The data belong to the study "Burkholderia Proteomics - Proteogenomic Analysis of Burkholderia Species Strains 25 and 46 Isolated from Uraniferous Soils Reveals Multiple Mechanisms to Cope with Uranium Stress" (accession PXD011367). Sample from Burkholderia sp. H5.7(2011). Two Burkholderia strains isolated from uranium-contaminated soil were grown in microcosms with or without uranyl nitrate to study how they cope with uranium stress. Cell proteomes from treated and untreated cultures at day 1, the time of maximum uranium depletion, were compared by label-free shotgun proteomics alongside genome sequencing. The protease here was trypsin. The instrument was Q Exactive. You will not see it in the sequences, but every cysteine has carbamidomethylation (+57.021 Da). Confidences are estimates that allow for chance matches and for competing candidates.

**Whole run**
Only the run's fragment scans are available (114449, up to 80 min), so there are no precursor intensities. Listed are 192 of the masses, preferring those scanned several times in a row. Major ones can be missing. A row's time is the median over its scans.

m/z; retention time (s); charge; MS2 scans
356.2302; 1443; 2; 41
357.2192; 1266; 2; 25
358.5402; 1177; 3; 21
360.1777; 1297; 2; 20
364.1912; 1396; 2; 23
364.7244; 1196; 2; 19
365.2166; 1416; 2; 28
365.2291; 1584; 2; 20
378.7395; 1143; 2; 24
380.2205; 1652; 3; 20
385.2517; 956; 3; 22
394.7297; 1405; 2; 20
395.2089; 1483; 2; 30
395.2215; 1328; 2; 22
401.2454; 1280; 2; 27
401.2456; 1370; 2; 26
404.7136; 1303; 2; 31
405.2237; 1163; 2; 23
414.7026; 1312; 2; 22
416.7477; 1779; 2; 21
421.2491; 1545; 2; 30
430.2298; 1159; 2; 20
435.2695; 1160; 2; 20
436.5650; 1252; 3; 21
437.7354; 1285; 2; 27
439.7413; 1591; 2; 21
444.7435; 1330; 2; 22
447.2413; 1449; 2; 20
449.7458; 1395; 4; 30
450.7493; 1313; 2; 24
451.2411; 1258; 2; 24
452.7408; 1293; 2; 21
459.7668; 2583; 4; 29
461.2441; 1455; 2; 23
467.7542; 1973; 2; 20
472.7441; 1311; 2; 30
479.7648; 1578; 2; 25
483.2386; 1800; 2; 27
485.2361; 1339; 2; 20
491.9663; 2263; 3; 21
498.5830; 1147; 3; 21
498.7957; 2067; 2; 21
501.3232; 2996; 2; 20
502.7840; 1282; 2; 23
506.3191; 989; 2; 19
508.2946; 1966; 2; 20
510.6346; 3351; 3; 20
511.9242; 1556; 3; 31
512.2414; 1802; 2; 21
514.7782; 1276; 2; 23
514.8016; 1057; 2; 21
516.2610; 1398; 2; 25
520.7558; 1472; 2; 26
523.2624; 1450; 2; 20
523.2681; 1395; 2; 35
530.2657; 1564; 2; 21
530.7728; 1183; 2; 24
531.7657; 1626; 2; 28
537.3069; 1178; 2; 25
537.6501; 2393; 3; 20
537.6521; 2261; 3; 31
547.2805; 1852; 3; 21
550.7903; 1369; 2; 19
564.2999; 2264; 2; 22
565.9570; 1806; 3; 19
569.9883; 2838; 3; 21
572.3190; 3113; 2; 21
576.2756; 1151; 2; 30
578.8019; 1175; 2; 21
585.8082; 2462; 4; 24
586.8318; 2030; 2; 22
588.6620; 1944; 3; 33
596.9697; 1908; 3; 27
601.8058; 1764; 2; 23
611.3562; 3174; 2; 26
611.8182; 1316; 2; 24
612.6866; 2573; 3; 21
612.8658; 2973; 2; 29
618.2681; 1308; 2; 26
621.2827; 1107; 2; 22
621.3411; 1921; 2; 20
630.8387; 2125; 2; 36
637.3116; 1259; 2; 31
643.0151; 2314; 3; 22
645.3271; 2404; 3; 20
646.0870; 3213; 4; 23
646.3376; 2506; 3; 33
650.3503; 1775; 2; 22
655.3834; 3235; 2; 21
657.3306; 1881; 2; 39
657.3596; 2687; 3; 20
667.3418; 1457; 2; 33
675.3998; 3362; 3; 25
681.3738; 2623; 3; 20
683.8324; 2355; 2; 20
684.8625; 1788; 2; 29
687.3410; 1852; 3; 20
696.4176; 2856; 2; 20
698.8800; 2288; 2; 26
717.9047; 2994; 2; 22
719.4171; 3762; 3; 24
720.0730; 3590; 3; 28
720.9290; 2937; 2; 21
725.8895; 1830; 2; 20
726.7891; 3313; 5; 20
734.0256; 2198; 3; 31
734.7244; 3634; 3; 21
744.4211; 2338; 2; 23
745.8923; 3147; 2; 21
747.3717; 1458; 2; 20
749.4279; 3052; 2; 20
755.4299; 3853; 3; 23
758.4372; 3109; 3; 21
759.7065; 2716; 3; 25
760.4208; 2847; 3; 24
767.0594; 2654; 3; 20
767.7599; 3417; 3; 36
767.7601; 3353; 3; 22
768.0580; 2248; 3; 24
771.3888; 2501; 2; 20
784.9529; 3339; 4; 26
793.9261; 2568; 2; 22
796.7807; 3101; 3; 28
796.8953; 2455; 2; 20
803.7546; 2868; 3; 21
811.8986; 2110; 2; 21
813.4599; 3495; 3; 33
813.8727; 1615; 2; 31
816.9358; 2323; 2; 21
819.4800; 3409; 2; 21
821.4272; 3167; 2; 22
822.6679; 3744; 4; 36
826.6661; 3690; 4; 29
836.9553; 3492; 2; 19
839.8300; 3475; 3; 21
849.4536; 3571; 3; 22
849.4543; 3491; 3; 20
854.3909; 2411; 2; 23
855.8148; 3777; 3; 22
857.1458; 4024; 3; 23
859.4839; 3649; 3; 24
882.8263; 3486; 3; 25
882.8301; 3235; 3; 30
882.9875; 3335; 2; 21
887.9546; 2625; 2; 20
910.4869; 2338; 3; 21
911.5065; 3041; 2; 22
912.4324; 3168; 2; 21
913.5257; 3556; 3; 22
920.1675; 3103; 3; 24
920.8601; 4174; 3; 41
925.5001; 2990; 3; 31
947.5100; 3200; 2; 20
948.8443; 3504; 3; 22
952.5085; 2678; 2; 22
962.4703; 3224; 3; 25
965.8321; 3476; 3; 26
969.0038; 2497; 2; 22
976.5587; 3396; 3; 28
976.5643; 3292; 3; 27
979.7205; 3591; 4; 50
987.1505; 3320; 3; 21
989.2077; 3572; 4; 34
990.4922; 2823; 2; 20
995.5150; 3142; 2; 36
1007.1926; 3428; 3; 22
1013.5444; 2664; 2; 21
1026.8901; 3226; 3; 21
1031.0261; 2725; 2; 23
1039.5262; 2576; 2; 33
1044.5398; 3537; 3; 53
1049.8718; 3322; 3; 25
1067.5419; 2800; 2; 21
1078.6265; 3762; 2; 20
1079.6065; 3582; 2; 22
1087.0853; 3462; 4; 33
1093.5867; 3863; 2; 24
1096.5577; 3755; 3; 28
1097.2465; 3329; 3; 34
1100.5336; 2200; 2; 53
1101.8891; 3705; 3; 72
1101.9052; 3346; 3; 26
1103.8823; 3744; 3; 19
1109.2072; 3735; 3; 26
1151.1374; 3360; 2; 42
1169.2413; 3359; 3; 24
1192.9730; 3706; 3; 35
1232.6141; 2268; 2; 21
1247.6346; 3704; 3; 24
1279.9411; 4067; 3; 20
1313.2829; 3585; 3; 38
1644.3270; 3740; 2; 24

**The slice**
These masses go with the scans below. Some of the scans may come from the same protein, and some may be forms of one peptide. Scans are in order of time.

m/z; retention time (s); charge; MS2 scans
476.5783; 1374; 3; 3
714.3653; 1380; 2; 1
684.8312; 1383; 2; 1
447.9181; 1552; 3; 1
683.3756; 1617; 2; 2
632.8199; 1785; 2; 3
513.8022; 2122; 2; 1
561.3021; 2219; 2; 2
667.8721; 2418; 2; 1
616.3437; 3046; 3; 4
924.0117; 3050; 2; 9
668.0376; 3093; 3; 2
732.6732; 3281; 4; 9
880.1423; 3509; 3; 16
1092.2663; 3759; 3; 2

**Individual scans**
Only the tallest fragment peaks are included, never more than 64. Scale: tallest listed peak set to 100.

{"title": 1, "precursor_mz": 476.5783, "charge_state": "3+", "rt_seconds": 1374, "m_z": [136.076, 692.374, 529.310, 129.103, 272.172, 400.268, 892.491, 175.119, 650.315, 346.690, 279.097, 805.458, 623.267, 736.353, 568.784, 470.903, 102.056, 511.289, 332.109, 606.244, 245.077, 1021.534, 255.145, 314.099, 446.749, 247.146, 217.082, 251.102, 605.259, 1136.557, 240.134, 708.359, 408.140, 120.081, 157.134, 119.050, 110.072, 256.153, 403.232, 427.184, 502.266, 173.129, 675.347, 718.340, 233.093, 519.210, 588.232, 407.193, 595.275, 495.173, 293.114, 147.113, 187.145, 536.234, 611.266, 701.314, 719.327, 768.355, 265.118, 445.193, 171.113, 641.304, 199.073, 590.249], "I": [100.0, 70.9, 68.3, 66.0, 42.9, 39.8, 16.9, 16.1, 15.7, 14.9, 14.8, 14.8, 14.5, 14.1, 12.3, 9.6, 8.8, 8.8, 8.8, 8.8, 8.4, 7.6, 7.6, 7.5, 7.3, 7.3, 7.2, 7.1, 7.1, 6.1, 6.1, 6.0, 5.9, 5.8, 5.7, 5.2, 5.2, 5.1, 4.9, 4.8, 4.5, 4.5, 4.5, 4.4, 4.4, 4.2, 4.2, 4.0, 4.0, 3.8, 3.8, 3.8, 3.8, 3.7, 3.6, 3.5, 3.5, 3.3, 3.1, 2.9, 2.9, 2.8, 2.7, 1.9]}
Ions assigned: 175.119 -> y1; 272.172 -> y2; 400.268 -> y3; 529.310 -> y4; 692.374 -> y5; 346.690 -> y5++; 805.458 -> y6; 403.232 -> y6++; 892.491 -> y7; 446.749 -> y7++; 1021.534 -> y8; 1136.557 -> y9; 568.784 -> y9++; 650.315 -> y10++; 407.193 -> b3; 536.234 -> b4; 623.267 -> b5; 736.353 -> b6; 255.145 -> y2-NH3; 256.153 -> y4-H2O++; 675.347 -> y5-NH3; 502.266 -> y8-H2O++; 641.304 -> y10-H2O++; 519.210 -> b4-NH3; 605.259 -> b5-H2O; 606.244 -> b5-NH3; 718.340 -> b6-H2O; 719.327 -> b6-NH3; 595.275 -> a5; 708.359 -> a6; 470.903 -> precursor-NH3+++; 199.073 -> int(ES-H2O); 217.082 -> int(ES); 245.077 -> int(DE); 251.102 -> int(YD-CO); 265.118 -> int(YE-CO); 279.097 -> int(YD); 293.114 -> int(YE); 314.099 -> int(DES-H2O); 332.109 -> int(DES); 408.140 -> int(YDE); 445.193 -> int(DESL); 495.173 -> int(YDES); 102.056 -> imm. E; 136.076 -> imm. Y
Best hit: KYDESLYEKPR (0.99)
From: a variant or close relative of GTPase Obg (cgtA, A0AA89CG88, Burkholderia cepacia)

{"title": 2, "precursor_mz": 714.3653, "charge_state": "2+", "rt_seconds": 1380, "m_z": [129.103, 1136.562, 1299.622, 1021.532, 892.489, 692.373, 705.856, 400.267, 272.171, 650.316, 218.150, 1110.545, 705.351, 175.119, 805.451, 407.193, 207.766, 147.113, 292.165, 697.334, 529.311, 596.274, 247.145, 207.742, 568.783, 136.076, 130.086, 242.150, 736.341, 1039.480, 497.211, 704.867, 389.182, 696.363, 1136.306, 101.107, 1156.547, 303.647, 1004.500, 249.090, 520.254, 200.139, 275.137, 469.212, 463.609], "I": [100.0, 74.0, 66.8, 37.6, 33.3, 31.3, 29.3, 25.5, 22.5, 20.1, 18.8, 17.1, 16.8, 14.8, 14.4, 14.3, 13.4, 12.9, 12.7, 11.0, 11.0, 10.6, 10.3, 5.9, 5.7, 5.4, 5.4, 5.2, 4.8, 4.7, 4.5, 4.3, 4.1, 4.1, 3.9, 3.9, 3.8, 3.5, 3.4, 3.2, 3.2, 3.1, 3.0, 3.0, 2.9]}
The same neutral mass as scan 1, at another charge and at about the same time. Shared peaks include that scan's y4, y5, y6, y7, y8, y9, y9++ and y10++.
Ions assigned: 175.119 -> y1; 272.171 -> y2; 400.267 -> y3; 529.311 -> y4; 692.373 -> y5; 805.451 -> y6; 892.489 -> y7; 1021.532 -> y8; 1136.562 -> y9; 568.783 -> y9++; 1299.622 -> y10; 650.316 -> y10++; 292.165 -> b2; 407.193 -> b3; 1156.547 -> b9; 1004.500 -> y8-NH3; 275.137 -> b2-NH3; 389.182 -> b3-H2O; 101.107 -> a1; 705.351 -> precursor-H2O++; 705.856 -> precursor-NH3++; 136.076 -> imm. Y
Best hit: KYDESLYEKPR (0.99)
From: a variant or close relative of GTPase Obg (cgtA, A0AA89CG88, Burkholderia cepacia)

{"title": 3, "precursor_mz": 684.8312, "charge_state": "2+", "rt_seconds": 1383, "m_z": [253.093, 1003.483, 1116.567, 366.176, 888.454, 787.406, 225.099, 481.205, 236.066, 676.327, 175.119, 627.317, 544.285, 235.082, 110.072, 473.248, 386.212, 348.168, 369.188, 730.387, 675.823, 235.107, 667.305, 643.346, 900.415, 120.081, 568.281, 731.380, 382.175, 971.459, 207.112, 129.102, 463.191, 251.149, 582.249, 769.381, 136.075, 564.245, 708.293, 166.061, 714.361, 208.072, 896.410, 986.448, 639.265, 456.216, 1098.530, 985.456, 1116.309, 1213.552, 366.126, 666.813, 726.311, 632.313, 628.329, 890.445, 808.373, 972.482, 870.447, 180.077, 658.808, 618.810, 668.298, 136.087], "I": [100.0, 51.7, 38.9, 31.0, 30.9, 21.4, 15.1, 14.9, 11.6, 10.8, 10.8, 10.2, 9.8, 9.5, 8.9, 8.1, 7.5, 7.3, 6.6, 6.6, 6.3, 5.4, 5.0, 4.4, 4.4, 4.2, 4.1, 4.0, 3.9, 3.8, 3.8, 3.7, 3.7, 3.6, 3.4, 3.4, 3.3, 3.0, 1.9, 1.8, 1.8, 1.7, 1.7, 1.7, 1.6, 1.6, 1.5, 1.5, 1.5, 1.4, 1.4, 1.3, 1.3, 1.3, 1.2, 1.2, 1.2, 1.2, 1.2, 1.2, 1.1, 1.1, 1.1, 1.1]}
Ions assigned: 175.119 -> y1; 386.212 -> y3; 473.248 -> y4; 544.285 -> y5; 643.346 -> y6; 730.387 -> y7; 787.406 -> y8; 888.454 -> y9; 1003.483 -> y10; 1116.567 -> y11; 627.317 -> y12++; 253.093 -> b2; 366.176 -> b3; 481.205 -> b4; 582.249 -> b5; 726.311 -> b7; 896.410 -> b9; 369.188 -> y3-NH3; 456.216 -> y4-NH3; 870.447 -> y9-H2O; 986.448 -> y10-NH3; 618.810 -> y12-NH3++; 235.082 -> b2-H2O; 348.168 -> b3-H2O; 463.191 -> b4-H2O; 564.245 -> b5-H2O; 708.293 -> b7-H2O; 225.099 -> a2; 675.823 -> precursor-H2O++; 251.149 -> int(HL); 110.072 -> imm. H
Best hit: DHLDTGSVASPNR (0.99)
From: Urocanate hydratase (hutU, A0AA88Z2X5, Burkholderia cepacia)

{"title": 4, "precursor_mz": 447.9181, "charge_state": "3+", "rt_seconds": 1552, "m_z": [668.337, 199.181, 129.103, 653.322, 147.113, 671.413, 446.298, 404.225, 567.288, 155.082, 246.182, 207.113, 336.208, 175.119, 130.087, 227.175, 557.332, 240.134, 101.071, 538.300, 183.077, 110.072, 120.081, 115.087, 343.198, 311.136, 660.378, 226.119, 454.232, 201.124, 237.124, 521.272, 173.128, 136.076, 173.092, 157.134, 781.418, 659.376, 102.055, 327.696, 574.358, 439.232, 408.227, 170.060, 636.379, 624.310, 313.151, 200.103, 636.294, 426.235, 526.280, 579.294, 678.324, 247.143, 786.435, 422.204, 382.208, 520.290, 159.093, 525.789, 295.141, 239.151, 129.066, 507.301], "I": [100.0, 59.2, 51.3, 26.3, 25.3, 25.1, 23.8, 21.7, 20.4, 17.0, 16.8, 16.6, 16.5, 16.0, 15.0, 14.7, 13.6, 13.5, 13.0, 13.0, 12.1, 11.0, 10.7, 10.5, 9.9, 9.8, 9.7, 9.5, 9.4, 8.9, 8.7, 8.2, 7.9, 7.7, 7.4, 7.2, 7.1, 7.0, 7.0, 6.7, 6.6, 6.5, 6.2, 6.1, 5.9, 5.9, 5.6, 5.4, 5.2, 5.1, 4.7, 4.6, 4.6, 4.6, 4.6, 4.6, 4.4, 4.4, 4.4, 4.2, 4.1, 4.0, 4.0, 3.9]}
Ions assigned: 147.113 -> y1; 246.182 -> y2; 446.298 -> y4; 574.358 -> y5; 671.413 -> y6; 336.208 -> y6++; 786.435 -> y7; 507.301 -> y9++; 129.103 -> y1-H2O; 130.087 -> y1-NH3; 557.332 -> y5-NH3; 327.696 -> y6-NH3++; 183.077 -> b2-H2O; 311.136 -> b3-H2O; 439.232 -> b4-H2O; 538.300 -> b5-H2O; 653.322 -> b6-H2O; 102.055 -> a1; 173.092 -> a2; 295.141 -> int(PQS-H2O); 313.151 -> int(PQS); 343.198 -> int(KVD); 426.235 -> int(PQSI); 101.071 -> imm. Q
Best hit: EAQKVDPQSIVK (0.99)
From: Urocanate hydratase (hutU, A0AA88Z2X5, Burkholderia cepacia)
Further peaks fit a co-eluting peptide: LITYGATR [z=2] - 175.119 -> y1; 227.175 -> b2; 404.225 -> y4; 567.288 -> y5; 668.337 -> y6; 781.418 -> y7

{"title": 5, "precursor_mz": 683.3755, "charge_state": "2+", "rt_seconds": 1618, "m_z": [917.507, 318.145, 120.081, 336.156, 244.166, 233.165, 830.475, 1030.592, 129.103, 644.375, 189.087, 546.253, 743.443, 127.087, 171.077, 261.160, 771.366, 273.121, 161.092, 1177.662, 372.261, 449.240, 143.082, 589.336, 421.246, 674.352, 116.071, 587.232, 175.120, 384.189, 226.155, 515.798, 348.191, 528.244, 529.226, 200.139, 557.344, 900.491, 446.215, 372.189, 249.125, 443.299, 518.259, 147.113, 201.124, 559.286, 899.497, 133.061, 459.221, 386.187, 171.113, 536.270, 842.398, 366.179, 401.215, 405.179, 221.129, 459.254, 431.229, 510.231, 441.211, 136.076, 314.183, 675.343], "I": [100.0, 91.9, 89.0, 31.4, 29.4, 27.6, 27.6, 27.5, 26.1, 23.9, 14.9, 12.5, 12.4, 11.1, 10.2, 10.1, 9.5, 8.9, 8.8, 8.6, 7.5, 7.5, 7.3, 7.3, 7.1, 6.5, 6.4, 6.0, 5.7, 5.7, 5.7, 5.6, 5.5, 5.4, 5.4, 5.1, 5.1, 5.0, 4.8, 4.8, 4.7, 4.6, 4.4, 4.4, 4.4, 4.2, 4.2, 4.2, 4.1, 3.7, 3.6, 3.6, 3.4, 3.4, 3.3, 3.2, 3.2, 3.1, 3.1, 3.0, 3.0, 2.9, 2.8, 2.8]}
Ions assigned: 147.113 -> y1; 244.166 -> y2; 372.261 -> y3; 443.299 -> y4; 557.344 -> y5; 644.375 -> y6; 743.443 -> y7; 830.475 -> y8; 917.507 -> y9; 459.254 -> y9++; 1030.592 -> y10; 515.798 -> y10++; 1177.662 -> y11; 589.336 -> y11++; 189.087 -> b2; 336.156 -> b3; 449.240 -> b4; 536.270 -> b5; 129.103 -> y1-H2O; 226.155 -> y2-H2O; 899.497 -> y9-H2O; 171.077 -> b2-H2O; 318.145 -> b3-H2O; 431.229 -> b4-H2O; 518.259 -> b5-H2O; 161.092 -> a2; 421.246 -> a4; 200.139 -> int(AK); 201.124 -> int(IS); 221.129 -> int(TF-CO); 233.165 -> int(FI-CO); 249.125 -> int(TF); 261.160 -> int(FI); 273.121 -> int(SNA); 314.183 -> int(NAK); 348.191 -> int(FIS); 372.189 -> int(VSNA); 401.215 -> int(SNAK); 120.081 -> imm. F
Best hit: STFISSVSNAKPK (0.99)
From: GTPase Obg (cgtA, A0AA89CG88, Burkholderia cepacia)

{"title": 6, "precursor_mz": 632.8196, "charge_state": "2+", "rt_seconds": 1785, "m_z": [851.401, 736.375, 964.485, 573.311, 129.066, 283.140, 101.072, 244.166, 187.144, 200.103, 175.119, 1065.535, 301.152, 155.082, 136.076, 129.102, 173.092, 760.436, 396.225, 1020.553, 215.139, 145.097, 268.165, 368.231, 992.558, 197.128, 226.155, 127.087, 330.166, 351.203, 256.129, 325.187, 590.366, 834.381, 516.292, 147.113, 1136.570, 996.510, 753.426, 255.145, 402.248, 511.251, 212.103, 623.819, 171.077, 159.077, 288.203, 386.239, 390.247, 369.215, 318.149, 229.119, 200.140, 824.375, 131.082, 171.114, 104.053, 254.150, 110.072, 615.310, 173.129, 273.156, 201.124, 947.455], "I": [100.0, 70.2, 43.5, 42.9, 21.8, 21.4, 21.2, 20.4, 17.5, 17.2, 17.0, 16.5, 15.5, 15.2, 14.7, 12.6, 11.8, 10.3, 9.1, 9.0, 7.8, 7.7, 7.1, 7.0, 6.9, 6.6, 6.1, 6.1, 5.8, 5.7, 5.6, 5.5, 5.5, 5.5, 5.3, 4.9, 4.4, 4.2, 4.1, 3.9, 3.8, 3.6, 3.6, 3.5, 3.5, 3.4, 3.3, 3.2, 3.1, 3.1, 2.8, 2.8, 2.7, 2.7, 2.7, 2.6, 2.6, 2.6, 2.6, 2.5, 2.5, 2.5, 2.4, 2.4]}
Ions assigned: 175.119 -> y1; 288.203 -> y2; 402.248 -> y3; 516.292 -> y4; 573.311 -> y5; 736.375 -> y6; 851.401 -> y7; 964.485 -> y8; 1065.535 -> y9; 1136.570 -> y10; 129.066 -> b2; 200.103 -> b3; 301.152 -> b4; 834.381 -> y7-NH3; 947.455 -> y8-NH3; 283.140 -> b4-H2O; 396.225 -> b5-H2O; 511.251 -> b6-H2O; 101.072 -> a2; 273.156 -> a4; 623.819 -> precursor-H2O++; 145.097 -> int(AT-CO); 155.082 -> int(AT-H2O); 173.092 -> int(AT); 187.144 -> int(TL-CO); 197.128 -> int(TL-H2O); 201.124 -> int(LD-CO); 215.139 -> int(TL); 229.119 -> int(LD); 330.166 -> int(TLD); 136.076 -> imm. Y
Best hit: GAATLDYGNNIR (0.99)
From: Urocanate hydratase (hutU, A0AA88Z2X5, Burkholderia cepacia)

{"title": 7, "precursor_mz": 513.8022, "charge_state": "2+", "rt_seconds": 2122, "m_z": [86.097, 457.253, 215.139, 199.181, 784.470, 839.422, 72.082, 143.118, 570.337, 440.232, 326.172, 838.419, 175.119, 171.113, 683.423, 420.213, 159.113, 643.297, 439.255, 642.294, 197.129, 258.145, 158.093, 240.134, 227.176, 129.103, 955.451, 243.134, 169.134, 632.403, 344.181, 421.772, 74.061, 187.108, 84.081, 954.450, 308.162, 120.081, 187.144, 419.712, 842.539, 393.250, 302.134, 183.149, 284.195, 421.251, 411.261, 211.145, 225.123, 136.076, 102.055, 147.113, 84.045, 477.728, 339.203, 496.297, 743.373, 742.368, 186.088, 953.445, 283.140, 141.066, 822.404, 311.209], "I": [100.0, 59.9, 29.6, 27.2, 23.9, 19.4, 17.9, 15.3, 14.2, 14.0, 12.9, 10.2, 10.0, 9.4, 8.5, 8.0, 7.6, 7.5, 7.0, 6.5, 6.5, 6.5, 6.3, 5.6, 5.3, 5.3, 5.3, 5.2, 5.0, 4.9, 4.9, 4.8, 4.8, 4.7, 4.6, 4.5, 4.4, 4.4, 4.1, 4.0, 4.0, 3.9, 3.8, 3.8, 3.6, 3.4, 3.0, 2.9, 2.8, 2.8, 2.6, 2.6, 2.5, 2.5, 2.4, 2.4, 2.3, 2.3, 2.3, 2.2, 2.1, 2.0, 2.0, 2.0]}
Ions assigned: 175.119 -> y1; 457.253 -> y4; 570.337 -> y5; 683.423 -> y6; 784.470 -> y7; 243.134 -> b2; 344.181 -> b3; 158.093 -> y1-NH3; 225.123 -> b2-H2O; 326.172 -> b3-H2O; 439.255 -> b4-H2O; 102.055 -> a1; 215.139 -> a2; 183.149 -> int(IP-CO); 186.088 -> int(GQ); 211.145 -> int(IP); 283.140 -> int(PGQ); 74.061 -> imm. T; 84.045 -> imm. E-H2O; 86.097 -> imm. L/I
Best hit: EITLIPGQR (0.99)
From: Type VI secretion system lipoprotein TssJ (WS90_20685, A0A118KG44, Burkholderia cepacia)
Further peaks fit a co-eluting peptide: IIGLSVDPVSDHQR [z=3] - 227.176 -> b2; 284.195 -> b3; 642.294 -> y5; 838.419 -> y7; 953.445 -> y8

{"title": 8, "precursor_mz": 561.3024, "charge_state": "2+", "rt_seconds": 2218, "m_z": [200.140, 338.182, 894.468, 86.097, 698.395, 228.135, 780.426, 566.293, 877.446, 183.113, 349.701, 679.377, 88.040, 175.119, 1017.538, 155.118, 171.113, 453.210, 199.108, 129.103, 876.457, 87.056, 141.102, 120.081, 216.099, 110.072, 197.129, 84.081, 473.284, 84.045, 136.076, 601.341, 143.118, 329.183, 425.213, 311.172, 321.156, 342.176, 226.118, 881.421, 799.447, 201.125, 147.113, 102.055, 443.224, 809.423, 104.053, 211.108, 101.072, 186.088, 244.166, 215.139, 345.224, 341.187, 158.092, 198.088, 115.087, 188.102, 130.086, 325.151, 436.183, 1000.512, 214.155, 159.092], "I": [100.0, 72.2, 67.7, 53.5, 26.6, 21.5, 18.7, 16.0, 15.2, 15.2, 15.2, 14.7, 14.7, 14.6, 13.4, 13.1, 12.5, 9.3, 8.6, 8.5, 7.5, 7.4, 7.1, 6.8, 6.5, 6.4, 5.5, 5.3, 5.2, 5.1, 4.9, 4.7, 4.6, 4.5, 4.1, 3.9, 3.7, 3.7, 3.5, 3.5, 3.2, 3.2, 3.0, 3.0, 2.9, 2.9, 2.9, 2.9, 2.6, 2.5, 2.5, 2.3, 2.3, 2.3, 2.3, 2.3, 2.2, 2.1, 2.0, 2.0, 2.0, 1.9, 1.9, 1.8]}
Ions assigned: 175.119 -> y1; 338.182 -> y2; 453.210 -> y3; 566.293 -> y4; 679.377 -> y5; 780.426 -> y6; 894.468 -> y7; 228.135 -> b2; 342.176 -> b3; 443.224 -> b4; 158.092 -> y1-NH3; 321.156 -> y2-NH3; 436.183 -> y3-NH3; 876.457 -> y7-H2O; 877.446 -> y7-NH3; 211.108 -> b2-NH3; 325.151 -> b3-NH3; 425.213 -> b4-H2O; 87.056 -> a1; 200.140 -> a2; 188.102 -> int(NT-CO); 197.129 -> int(TL-H2O); 198.088 -> int(NT-H2O); 215.139 -> int(TL); 216.099 -> int(NT); 311.172 -> int(INT-H2O); 329.183 -> int(INT); 86.097 -> imm. L/I; 88.040 -> imm. D; 136.076 -> imm. Y
Best hit: NINTLIDYR (0.99)
From: GTPase Obg (cgtA, A0AA89CG88, Burkholderia cepacia)

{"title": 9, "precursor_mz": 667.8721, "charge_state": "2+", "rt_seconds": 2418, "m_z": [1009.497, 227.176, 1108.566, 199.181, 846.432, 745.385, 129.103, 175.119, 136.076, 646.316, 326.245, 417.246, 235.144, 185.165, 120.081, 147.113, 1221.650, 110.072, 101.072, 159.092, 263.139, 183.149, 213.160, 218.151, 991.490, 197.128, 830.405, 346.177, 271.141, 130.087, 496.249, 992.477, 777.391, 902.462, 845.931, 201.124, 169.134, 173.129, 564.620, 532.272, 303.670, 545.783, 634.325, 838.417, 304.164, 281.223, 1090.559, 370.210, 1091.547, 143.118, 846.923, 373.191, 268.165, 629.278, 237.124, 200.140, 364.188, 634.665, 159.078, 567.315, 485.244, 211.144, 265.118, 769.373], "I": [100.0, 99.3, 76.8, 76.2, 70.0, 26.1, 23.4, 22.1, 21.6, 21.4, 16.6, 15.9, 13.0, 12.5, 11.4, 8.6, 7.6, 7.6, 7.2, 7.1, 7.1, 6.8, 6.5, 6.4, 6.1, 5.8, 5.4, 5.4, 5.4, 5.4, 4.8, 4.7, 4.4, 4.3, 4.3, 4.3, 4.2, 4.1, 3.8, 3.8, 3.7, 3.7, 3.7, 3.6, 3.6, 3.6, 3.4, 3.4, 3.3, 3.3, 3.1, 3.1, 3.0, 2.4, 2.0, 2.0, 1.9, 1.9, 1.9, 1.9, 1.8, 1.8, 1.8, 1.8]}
Ions assigned: 175.119 -> y1; 304.164 -> y2; 417.246 -> y3; 532.272 -> y4; 646.316 -> y5; 745.385 -> y6; 846.432 -> y7; 1009.497 -> y8; 1108.566 -> y9; 1221.650 -> y10; 227.176 -> b2; 326.245 -> b3; 364.188 -> y6-H2O++; 991.490 -> y8-H2O; 992.477 -> y8-NH3; 496.249 -> y8-H2O++; 1090.559 -> y9-H2O; 1091.547 -> y9-NH3; 545.783 -> y9-H2O++; 199.181 -> a2; 173.129 -> int(TV-CO); 185.165 -> int(LV-CO); 201.124 -> int(TV); 213.160 -> int(LV); 235.144 -> int(VY-CO); 237.124 -> int(YT-CO); 263.139 -> int(VY); 265.118 -> int(YT); 136.076 -> imm. Y
Best hit: ILVYTVNDLER (0.99)
From: Glycerophosphoryl diester phosphodiesterase (ugpQ, A0AA89CGP3, Burkholderia cepacia)

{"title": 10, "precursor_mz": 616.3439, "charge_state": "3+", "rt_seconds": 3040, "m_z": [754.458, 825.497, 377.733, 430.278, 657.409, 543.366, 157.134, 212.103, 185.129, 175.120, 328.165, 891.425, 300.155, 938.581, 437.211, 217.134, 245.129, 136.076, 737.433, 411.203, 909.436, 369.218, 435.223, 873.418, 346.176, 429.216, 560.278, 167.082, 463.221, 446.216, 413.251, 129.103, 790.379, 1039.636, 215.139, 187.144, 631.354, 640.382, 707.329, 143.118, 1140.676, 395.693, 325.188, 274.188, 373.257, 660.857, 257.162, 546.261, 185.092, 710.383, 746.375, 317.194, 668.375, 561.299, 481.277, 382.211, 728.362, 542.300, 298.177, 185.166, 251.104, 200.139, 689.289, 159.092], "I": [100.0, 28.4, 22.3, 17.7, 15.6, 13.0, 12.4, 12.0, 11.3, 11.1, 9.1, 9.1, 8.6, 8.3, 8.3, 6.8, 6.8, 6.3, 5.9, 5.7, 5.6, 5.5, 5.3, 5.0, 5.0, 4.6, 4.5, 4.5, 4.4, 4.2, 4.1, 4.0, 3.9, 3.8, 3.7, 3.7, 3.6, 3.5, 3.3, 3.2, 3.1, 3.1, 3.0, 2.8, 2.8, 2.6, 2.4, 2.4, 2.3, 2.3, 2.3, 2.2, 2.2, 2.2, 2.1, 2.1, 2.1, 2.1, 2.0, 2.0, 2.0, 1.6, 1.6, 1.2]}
Ions assigned: 175.120 -> y1; 274.188 -> y2; 373.257 -> y3; 430.278 -> y4; 543.366 -> y5; 657.409 -> y6; 754.458 -> y7; 377.733 -> y7++; 825.497 -> y8; 413.251 -> y8++; 938.581 -> y9; 1039.636 -> y10; 1140.676 -> y11; 185.129 -> b2; 300.155 -> b3; 463.221 -> b4; 560.278 -> b5; 909.436 -> b8; 257.162 -> y2-NH3; 640.382 -> y6-NH3; 737.433 -> y7-NH3; 369.218 -> y7-NH3++; 790.379 -> b7-H2O; 891.425 -> b8-H2O; 157.134 -> a2; 435.223 -> a4; 187.144 -> int(TL-CO); 212.103 -> int(PN); 215.139 -> int(TL); 217.134 -> int(PF-CO); 245.129 -> int(PF); 325.188 -> int(PNL); 328.165 -> int(PFT-H2O); 346.176 -> int(PFT); 382.211 -> int(PNLG); 481.277 -> int(PNLGV); 136.076 -> imm. Y
Best hit: IADYPFTTLAPNLGVVR (0.99)
From: GTPase Obg (cgtA, A0AA89CG88, Burkholderia cepacia)

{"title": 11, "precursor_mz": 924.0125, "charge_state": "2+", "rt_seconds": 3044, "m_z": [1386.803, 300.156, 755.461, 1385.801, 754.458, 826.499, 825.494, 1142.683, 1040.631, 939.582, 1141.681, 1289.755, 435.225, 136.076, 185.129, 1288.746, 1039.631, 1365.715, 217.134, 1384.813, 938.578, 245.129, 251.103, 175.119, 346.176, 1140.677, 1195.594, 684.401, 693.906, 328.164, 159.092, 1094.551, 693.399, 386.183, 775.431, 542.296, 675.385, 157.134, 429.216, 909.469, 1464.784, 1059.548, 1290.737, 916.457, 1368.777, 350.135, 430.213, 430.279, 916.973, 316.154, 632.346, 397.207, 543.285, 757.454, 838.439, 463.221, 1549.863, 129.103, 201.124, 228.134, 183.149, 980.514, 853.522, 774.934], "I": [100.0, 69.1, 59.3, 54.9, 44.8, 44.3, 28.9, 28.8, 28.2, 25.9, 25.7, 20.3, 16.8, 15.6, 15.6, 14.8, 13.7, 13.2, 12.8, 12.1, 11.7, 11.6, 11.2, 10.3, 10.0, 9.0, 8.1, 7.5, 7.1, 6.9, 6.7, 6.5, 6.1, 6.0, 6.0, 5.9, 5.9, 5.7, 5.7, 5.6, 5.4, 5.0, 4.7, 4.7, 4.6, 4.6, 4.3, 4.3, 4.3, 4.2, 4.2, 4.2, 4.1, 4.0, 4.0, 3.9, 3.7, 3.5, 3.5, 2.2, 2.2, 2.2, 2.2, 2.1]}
The same neutral mass as scan 10, in a different charge state and at about the same time. Shared peaks include that scan's b4, y1, y4, y7, y8, y9, y10 and y11.
Ions assigned: 175.119 -> y1; 430.279 -> y4; 754.458 -> y7; 825.494 -> y8; 938.578 -> y9; 1039.631 -> y10; 1140.677 -> y11; 1384.813 -> y13; 185.129 -> b2; 300.156 -> b3; 463.221 -> b4; 157.134 -> a2; 435.225 -> a4; 328.164 -> int(PFT-H2O); 346.176 -> int(PFT); 350.135 -> int(ADY); 136.076 -> imm. Y
Best hit: IADYPFTTLAPNLGVVR (0.99)
From: GTPase Obg (cgtA, A0AA89CG88, Burkholderia cepacia)

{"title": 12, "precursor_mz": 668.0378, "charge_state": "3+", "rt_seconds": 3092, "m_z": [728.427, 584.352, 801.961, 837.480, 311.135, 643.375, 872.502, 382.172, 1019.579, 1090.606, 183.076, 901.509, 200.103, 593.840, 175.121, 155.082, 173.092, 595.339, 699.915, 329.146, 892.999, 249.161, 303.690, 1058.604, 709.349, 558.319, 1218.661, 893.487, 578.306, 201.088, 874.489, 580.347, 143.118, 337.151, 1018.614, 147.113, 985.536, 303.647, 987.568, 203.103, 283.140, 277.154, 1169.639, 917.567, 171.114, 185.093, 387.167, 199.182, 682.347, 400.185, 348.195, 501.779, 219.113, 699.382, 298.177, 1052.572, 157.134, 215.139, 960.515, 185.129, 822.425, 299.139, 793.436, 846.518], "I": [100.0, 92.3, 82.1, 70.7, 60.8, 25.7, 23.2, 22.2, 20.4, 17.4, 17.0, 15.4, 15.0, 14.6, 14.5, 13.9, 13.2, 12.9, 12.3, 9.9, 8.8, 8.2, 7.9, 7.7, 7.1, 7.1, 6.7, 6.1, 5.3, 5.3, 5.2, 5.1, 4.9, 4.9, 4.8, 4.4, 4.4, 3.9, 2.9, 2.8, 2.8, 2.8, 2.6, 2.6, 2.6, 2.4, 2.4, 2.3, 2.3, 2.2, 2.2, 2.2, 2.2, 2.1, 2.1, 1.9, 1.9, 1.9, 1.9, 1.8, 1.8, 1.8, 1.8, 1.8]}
Ions assigned: 175.121 -> y1; 584.352 -> y5; 699.382 -> y6; 501.779 -> y8++; 558.319 -> y9++; 593.840 -> y10++; 643.375 -> y11++; 699.915 -> y12++; 728.427 -> y13++; 801.961 -> y14++; 837.480 -> y15++; 901.509 -> y16++; 201.088 -> b2; 329.146 -> b3; 400.185 -> b4; 682.347 -> y6-NH3; 1169.639 -> y10-NH3; 892.999 -> y16-NH3++; 183.076 -> b2-H2O; 311.135 -> b3-H2O; 382.172 -> b4-H2O; 173.092 -> a2; 143.118 -> int(GI-CO); 157.134 -> int(AL-CO); 171.114 -> int(GI); 185.129 -> int(AL); 200.103 -> int(AQ); 219.113 -> int(AF)
Best hit: EAQAFGIVALFRDPALQR (0.50); alternatively EAQAFGIVALFRDPAIQR (0.50)
The sequence fits with Ile and with Leu.
From: Type VI secretion system lipoprotein TssJ (WS90_20685, A0A118KG44, Burkholderia cepacia)

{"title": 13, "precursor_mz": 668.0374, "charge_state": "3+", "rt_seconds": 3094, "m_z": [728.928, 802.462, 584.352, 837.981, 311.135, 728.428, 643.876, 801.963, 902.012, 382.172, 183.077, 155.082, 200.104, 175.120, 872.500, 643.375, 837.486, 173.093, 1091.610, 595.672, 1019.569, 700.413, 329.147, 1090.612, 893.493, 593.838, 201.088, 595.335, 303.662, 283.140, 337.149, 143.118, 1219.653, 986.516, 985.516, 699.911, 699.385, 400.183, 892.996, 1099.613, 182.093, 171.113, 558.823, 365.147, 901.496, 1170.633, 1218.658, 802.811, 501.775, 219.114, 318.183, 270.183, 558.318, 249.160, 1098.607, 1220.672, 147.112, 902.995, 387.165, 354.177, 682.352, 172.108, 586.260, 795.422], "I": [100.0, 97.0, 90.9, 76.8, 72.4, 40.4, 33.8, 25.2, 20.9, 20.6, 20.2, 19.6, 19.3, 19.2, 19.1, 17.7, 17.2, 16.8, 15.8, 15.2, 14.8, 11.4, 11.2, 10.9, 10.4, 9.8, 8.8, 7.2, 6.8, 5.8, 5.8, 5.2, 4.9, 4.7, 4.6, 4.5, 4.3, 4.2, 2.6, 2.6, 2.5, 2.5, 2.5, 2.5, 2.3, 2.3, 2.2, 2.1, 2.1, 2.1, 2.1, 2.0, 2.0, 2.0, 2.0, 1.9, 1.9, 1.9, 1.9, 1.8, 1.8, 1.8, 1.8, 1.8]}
Ions assigned: 175.120 -> y1; 584.352 -> y5; 699.385 -> y6; 501.775 -> y8++; 558.318 -> y9++; 593.838 -> y10++; 643.375 -> y11++; 699.911 -> y12++; 728.428 -> y13++; 801.963 -> y14++; 837.486 -> y15++; 201.088 -> b2; 329.147 -> b3; 400.183 -> b4; 682.352 -> y6-NH3; 985.516 -> y8-NH3; 1098.607 -> y9-NH3; 892.996 -> y16-NH3++; 183.077 -> b2-H2O; 311.135 -> b3-H2O; 382.172 -> b4-H2O; 586.260 -> b6-H2O; 173.093 -> a2; 143.118 -> int(GI-CO); 171.113 -> int(GI); 172.108 -> int(AQ-CO); 200.104 -> int(AQ); 219.114 -> int(AF); 270.183 -> int(GIV); 318.183 -> int(FGI); 558.823 -> y9++ 13C; 986.516 -> y8-NH3 13C; 1099.613 -> y9-NH3 13C
Best hit: EAQAFGIVALFRDPALQR (0.50); alternatively EAQAFGIVALFRDPAIQR (0.50)
The sequence fits with Ile and with Leu.
From: Type VI secretion system lipoprotein TssJ (WS90_20685, A0A118KG44, Burkholderia cepacia)

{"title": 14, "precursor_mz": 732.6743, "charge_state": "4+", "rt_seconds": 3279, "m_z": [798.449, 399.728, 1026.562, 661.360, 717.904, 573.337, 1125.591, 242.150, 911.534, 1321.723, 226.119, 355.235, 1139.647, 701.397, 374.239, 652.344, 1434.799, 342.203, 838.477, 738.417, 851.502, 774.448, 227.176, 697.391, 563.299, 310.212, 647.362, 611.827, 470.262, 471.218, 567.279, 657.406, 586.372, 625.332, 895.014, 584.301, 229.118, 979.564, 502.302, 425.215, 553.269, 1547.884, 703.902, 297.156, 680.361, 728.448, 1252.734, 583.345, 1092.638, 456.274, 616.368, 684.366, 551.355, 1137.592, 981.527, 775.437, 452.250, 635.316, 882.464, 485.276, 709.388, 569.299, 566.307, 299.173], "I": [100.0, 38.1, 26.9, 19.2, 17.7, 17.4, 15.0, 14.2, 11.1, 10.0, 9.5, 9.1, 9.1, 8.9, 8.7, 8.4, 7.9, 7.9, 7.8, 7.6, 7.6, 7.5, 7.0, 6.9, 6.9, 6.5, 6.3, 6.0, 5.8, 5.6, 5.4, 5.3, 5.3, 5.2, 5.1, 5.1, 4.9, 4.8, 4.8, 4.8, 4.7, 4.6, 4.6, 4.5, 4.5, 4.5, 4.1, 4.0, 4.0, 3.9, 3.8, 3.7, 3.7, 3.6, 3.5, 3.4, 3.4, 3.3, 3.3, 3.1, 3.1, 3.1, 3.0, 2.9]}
Ions assigned: no assignments
Best hit: not identified

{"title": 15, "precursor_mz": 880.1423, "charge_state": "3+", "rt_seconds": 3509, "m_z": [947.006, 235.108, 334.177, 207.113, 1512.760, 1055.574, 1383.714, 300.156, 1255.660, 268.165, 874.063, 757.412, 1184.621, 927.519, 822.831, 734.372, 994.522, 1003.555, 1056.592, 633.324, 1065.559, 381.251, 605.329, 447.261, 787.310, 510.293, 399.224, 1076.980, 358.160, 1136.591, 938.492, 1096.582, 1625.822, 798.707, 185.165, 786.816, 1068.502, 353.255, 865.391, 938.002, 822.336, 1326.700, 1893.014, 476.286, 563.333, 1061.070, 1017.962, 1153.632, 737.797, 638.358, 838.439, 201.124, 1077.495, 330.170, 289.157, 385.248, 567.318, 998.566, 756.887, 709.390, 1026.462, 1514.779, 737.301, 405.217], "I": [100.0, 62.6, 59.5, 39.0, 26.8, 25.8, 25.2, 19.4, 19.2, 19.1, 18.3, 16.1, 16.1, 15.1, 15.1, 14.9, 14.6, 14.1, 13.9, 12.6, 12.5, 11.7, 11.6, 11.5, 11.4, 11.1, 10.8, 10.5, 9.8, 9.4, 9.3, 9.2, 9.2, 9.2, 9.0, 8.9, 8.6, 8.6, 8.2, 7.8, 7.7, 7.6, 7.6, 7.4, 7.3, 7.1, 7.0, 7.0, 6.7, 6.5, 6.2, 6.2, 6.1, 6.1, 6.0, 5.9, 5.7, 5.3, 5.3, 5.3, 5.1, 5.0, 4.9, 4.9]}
Ions assigned: 563.333 -> y4; 757.412 -> y6; 927.519 -> y8; 998.566 -> y9; 1055.574 -> y10; 1184.621 -> y11; 1255.660 -> y12; 1326.700 -> y13; 1383.714 -> y14; 1512.760 -> y15; 756.887 -> y15++; 1625.822 -> y16; 1893.014 -> y19; 947.006 -> y19++; 1003.555 -> y20++; 1061.070 -> y21++; 1096.582 -> y22++; 235.108 -> b2; 334.177 -> b3; 447.261 -> b4; 633.324 -> b6; 938.002 -> y19-H2O++; 938.492 -> y19-NH3++; 207.113 -> a2; 605.329 -> a6; 268.165 -> int(IPG); 300.156 -> int(IAD); 381.251 -> int(IPGL); 399.224 -> int(VIAD); 510.293 -> int(PGLIE); 567.318 -> int(PGLIEG)
Best hit: SFVIADIPGLIEGAAEGAGLGHQFLR (0.99)
From: GTPase Obg (cgtA, A0AA89CG88, Burkholderia cepacia)

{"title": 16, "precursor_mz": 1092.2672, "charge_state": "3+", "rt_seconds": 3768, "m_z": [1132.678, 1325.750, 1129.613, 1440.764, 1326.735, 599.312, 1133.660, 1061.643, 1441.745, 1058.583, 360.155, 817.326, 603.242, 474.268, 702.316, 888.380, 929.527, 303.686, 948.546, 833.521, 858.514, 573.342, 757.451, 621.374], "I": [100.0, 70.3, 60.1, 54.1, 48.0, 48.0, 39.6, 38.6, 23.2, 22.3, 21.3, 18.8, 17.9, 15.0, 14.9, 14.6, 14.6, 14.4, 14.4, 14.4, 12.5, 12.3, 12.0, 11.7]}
Ions assigned: 474.268 -> y4; 573.342 -> y5; 757.451 -> y7; 621.374 -> b6; 833.521 -> b8; 948.546 -> b9; 1061.643 -> b10; 1132.678 -> b11; 360.155 -> int(PFD)
Best hit: TGVLLHLVDLAPFDESVDPVAEAKAIVGELR as its M+1 isotope (0.90)
From: GTPase Obg (cgtA, A0AA89CG88, Burkholderia cepacia)

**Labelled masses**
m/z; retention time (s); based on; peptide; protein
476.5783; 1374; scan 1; KYDESLYEKPR; a variant or close relative of cgtA
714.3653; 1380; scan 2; KYDESLYEKPR; a variant or close relative of cgtA
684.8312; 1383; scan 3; DHLDTGSVASPNR; hutU
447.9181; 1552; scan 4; EAQKVDPQSIVK; hutU
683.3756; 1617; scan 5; STFISSVSNAKPK; cgtA
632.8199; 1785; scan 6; GAATLDYGNNIR; hutU
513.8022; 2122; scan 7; EITLIPGQR; Type VI secretion system lipoprotein TssJ (A0A118KG44)
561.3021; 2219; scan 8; NINTLIDYR; cgtA
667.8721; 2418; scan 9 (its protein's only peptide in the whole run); ILVYTVNDLER; ugpQ (rests on one peptide)
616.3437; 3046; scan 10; IADYPFTTLAPNLGVVR; cgtA
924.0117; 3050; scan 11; IADYPFTTLAPNLGVVR; cgtA
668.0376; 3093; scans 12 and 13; EAQAFGIVALFRDPALQR (I or L uncertain); Type VI secretion system lipoprotein TssJ (A0A118KG44)
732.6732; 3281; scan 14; unknown; -
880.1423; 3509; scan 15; SFVIADIPGLIEGAAEGAGLGHQFLR; cgtA
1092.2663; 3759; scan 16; TGVLLHLVDLAPFDESVDPVAEAKAIVGELR as its M+1 isotope; cgtA

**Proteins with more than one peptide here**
- Scans 1, 2, 5, 8, 10, 11, 15 and 16: 6 peptides of GTPase Obg (cgtA, A0AA89CG88, Burkholderia cepacia) or of its close relatives.
- Scans 3, 4 and 6: 3 peptides of Urocanate hydratase (hutU, A0AA88Z2X5, Burkholderia cepacia). These scans cover residues 291-302, 322-333 and 448-460 of its 562 residues.
- Scans 7, 12 and 13: 2 peptides of Type VI secretion system lipoprotein TssJ (WS90_20685, A0A118KG44, Burkholderia cepacia). These scans cover residues 116-124 and 134-151 of its 203 residues.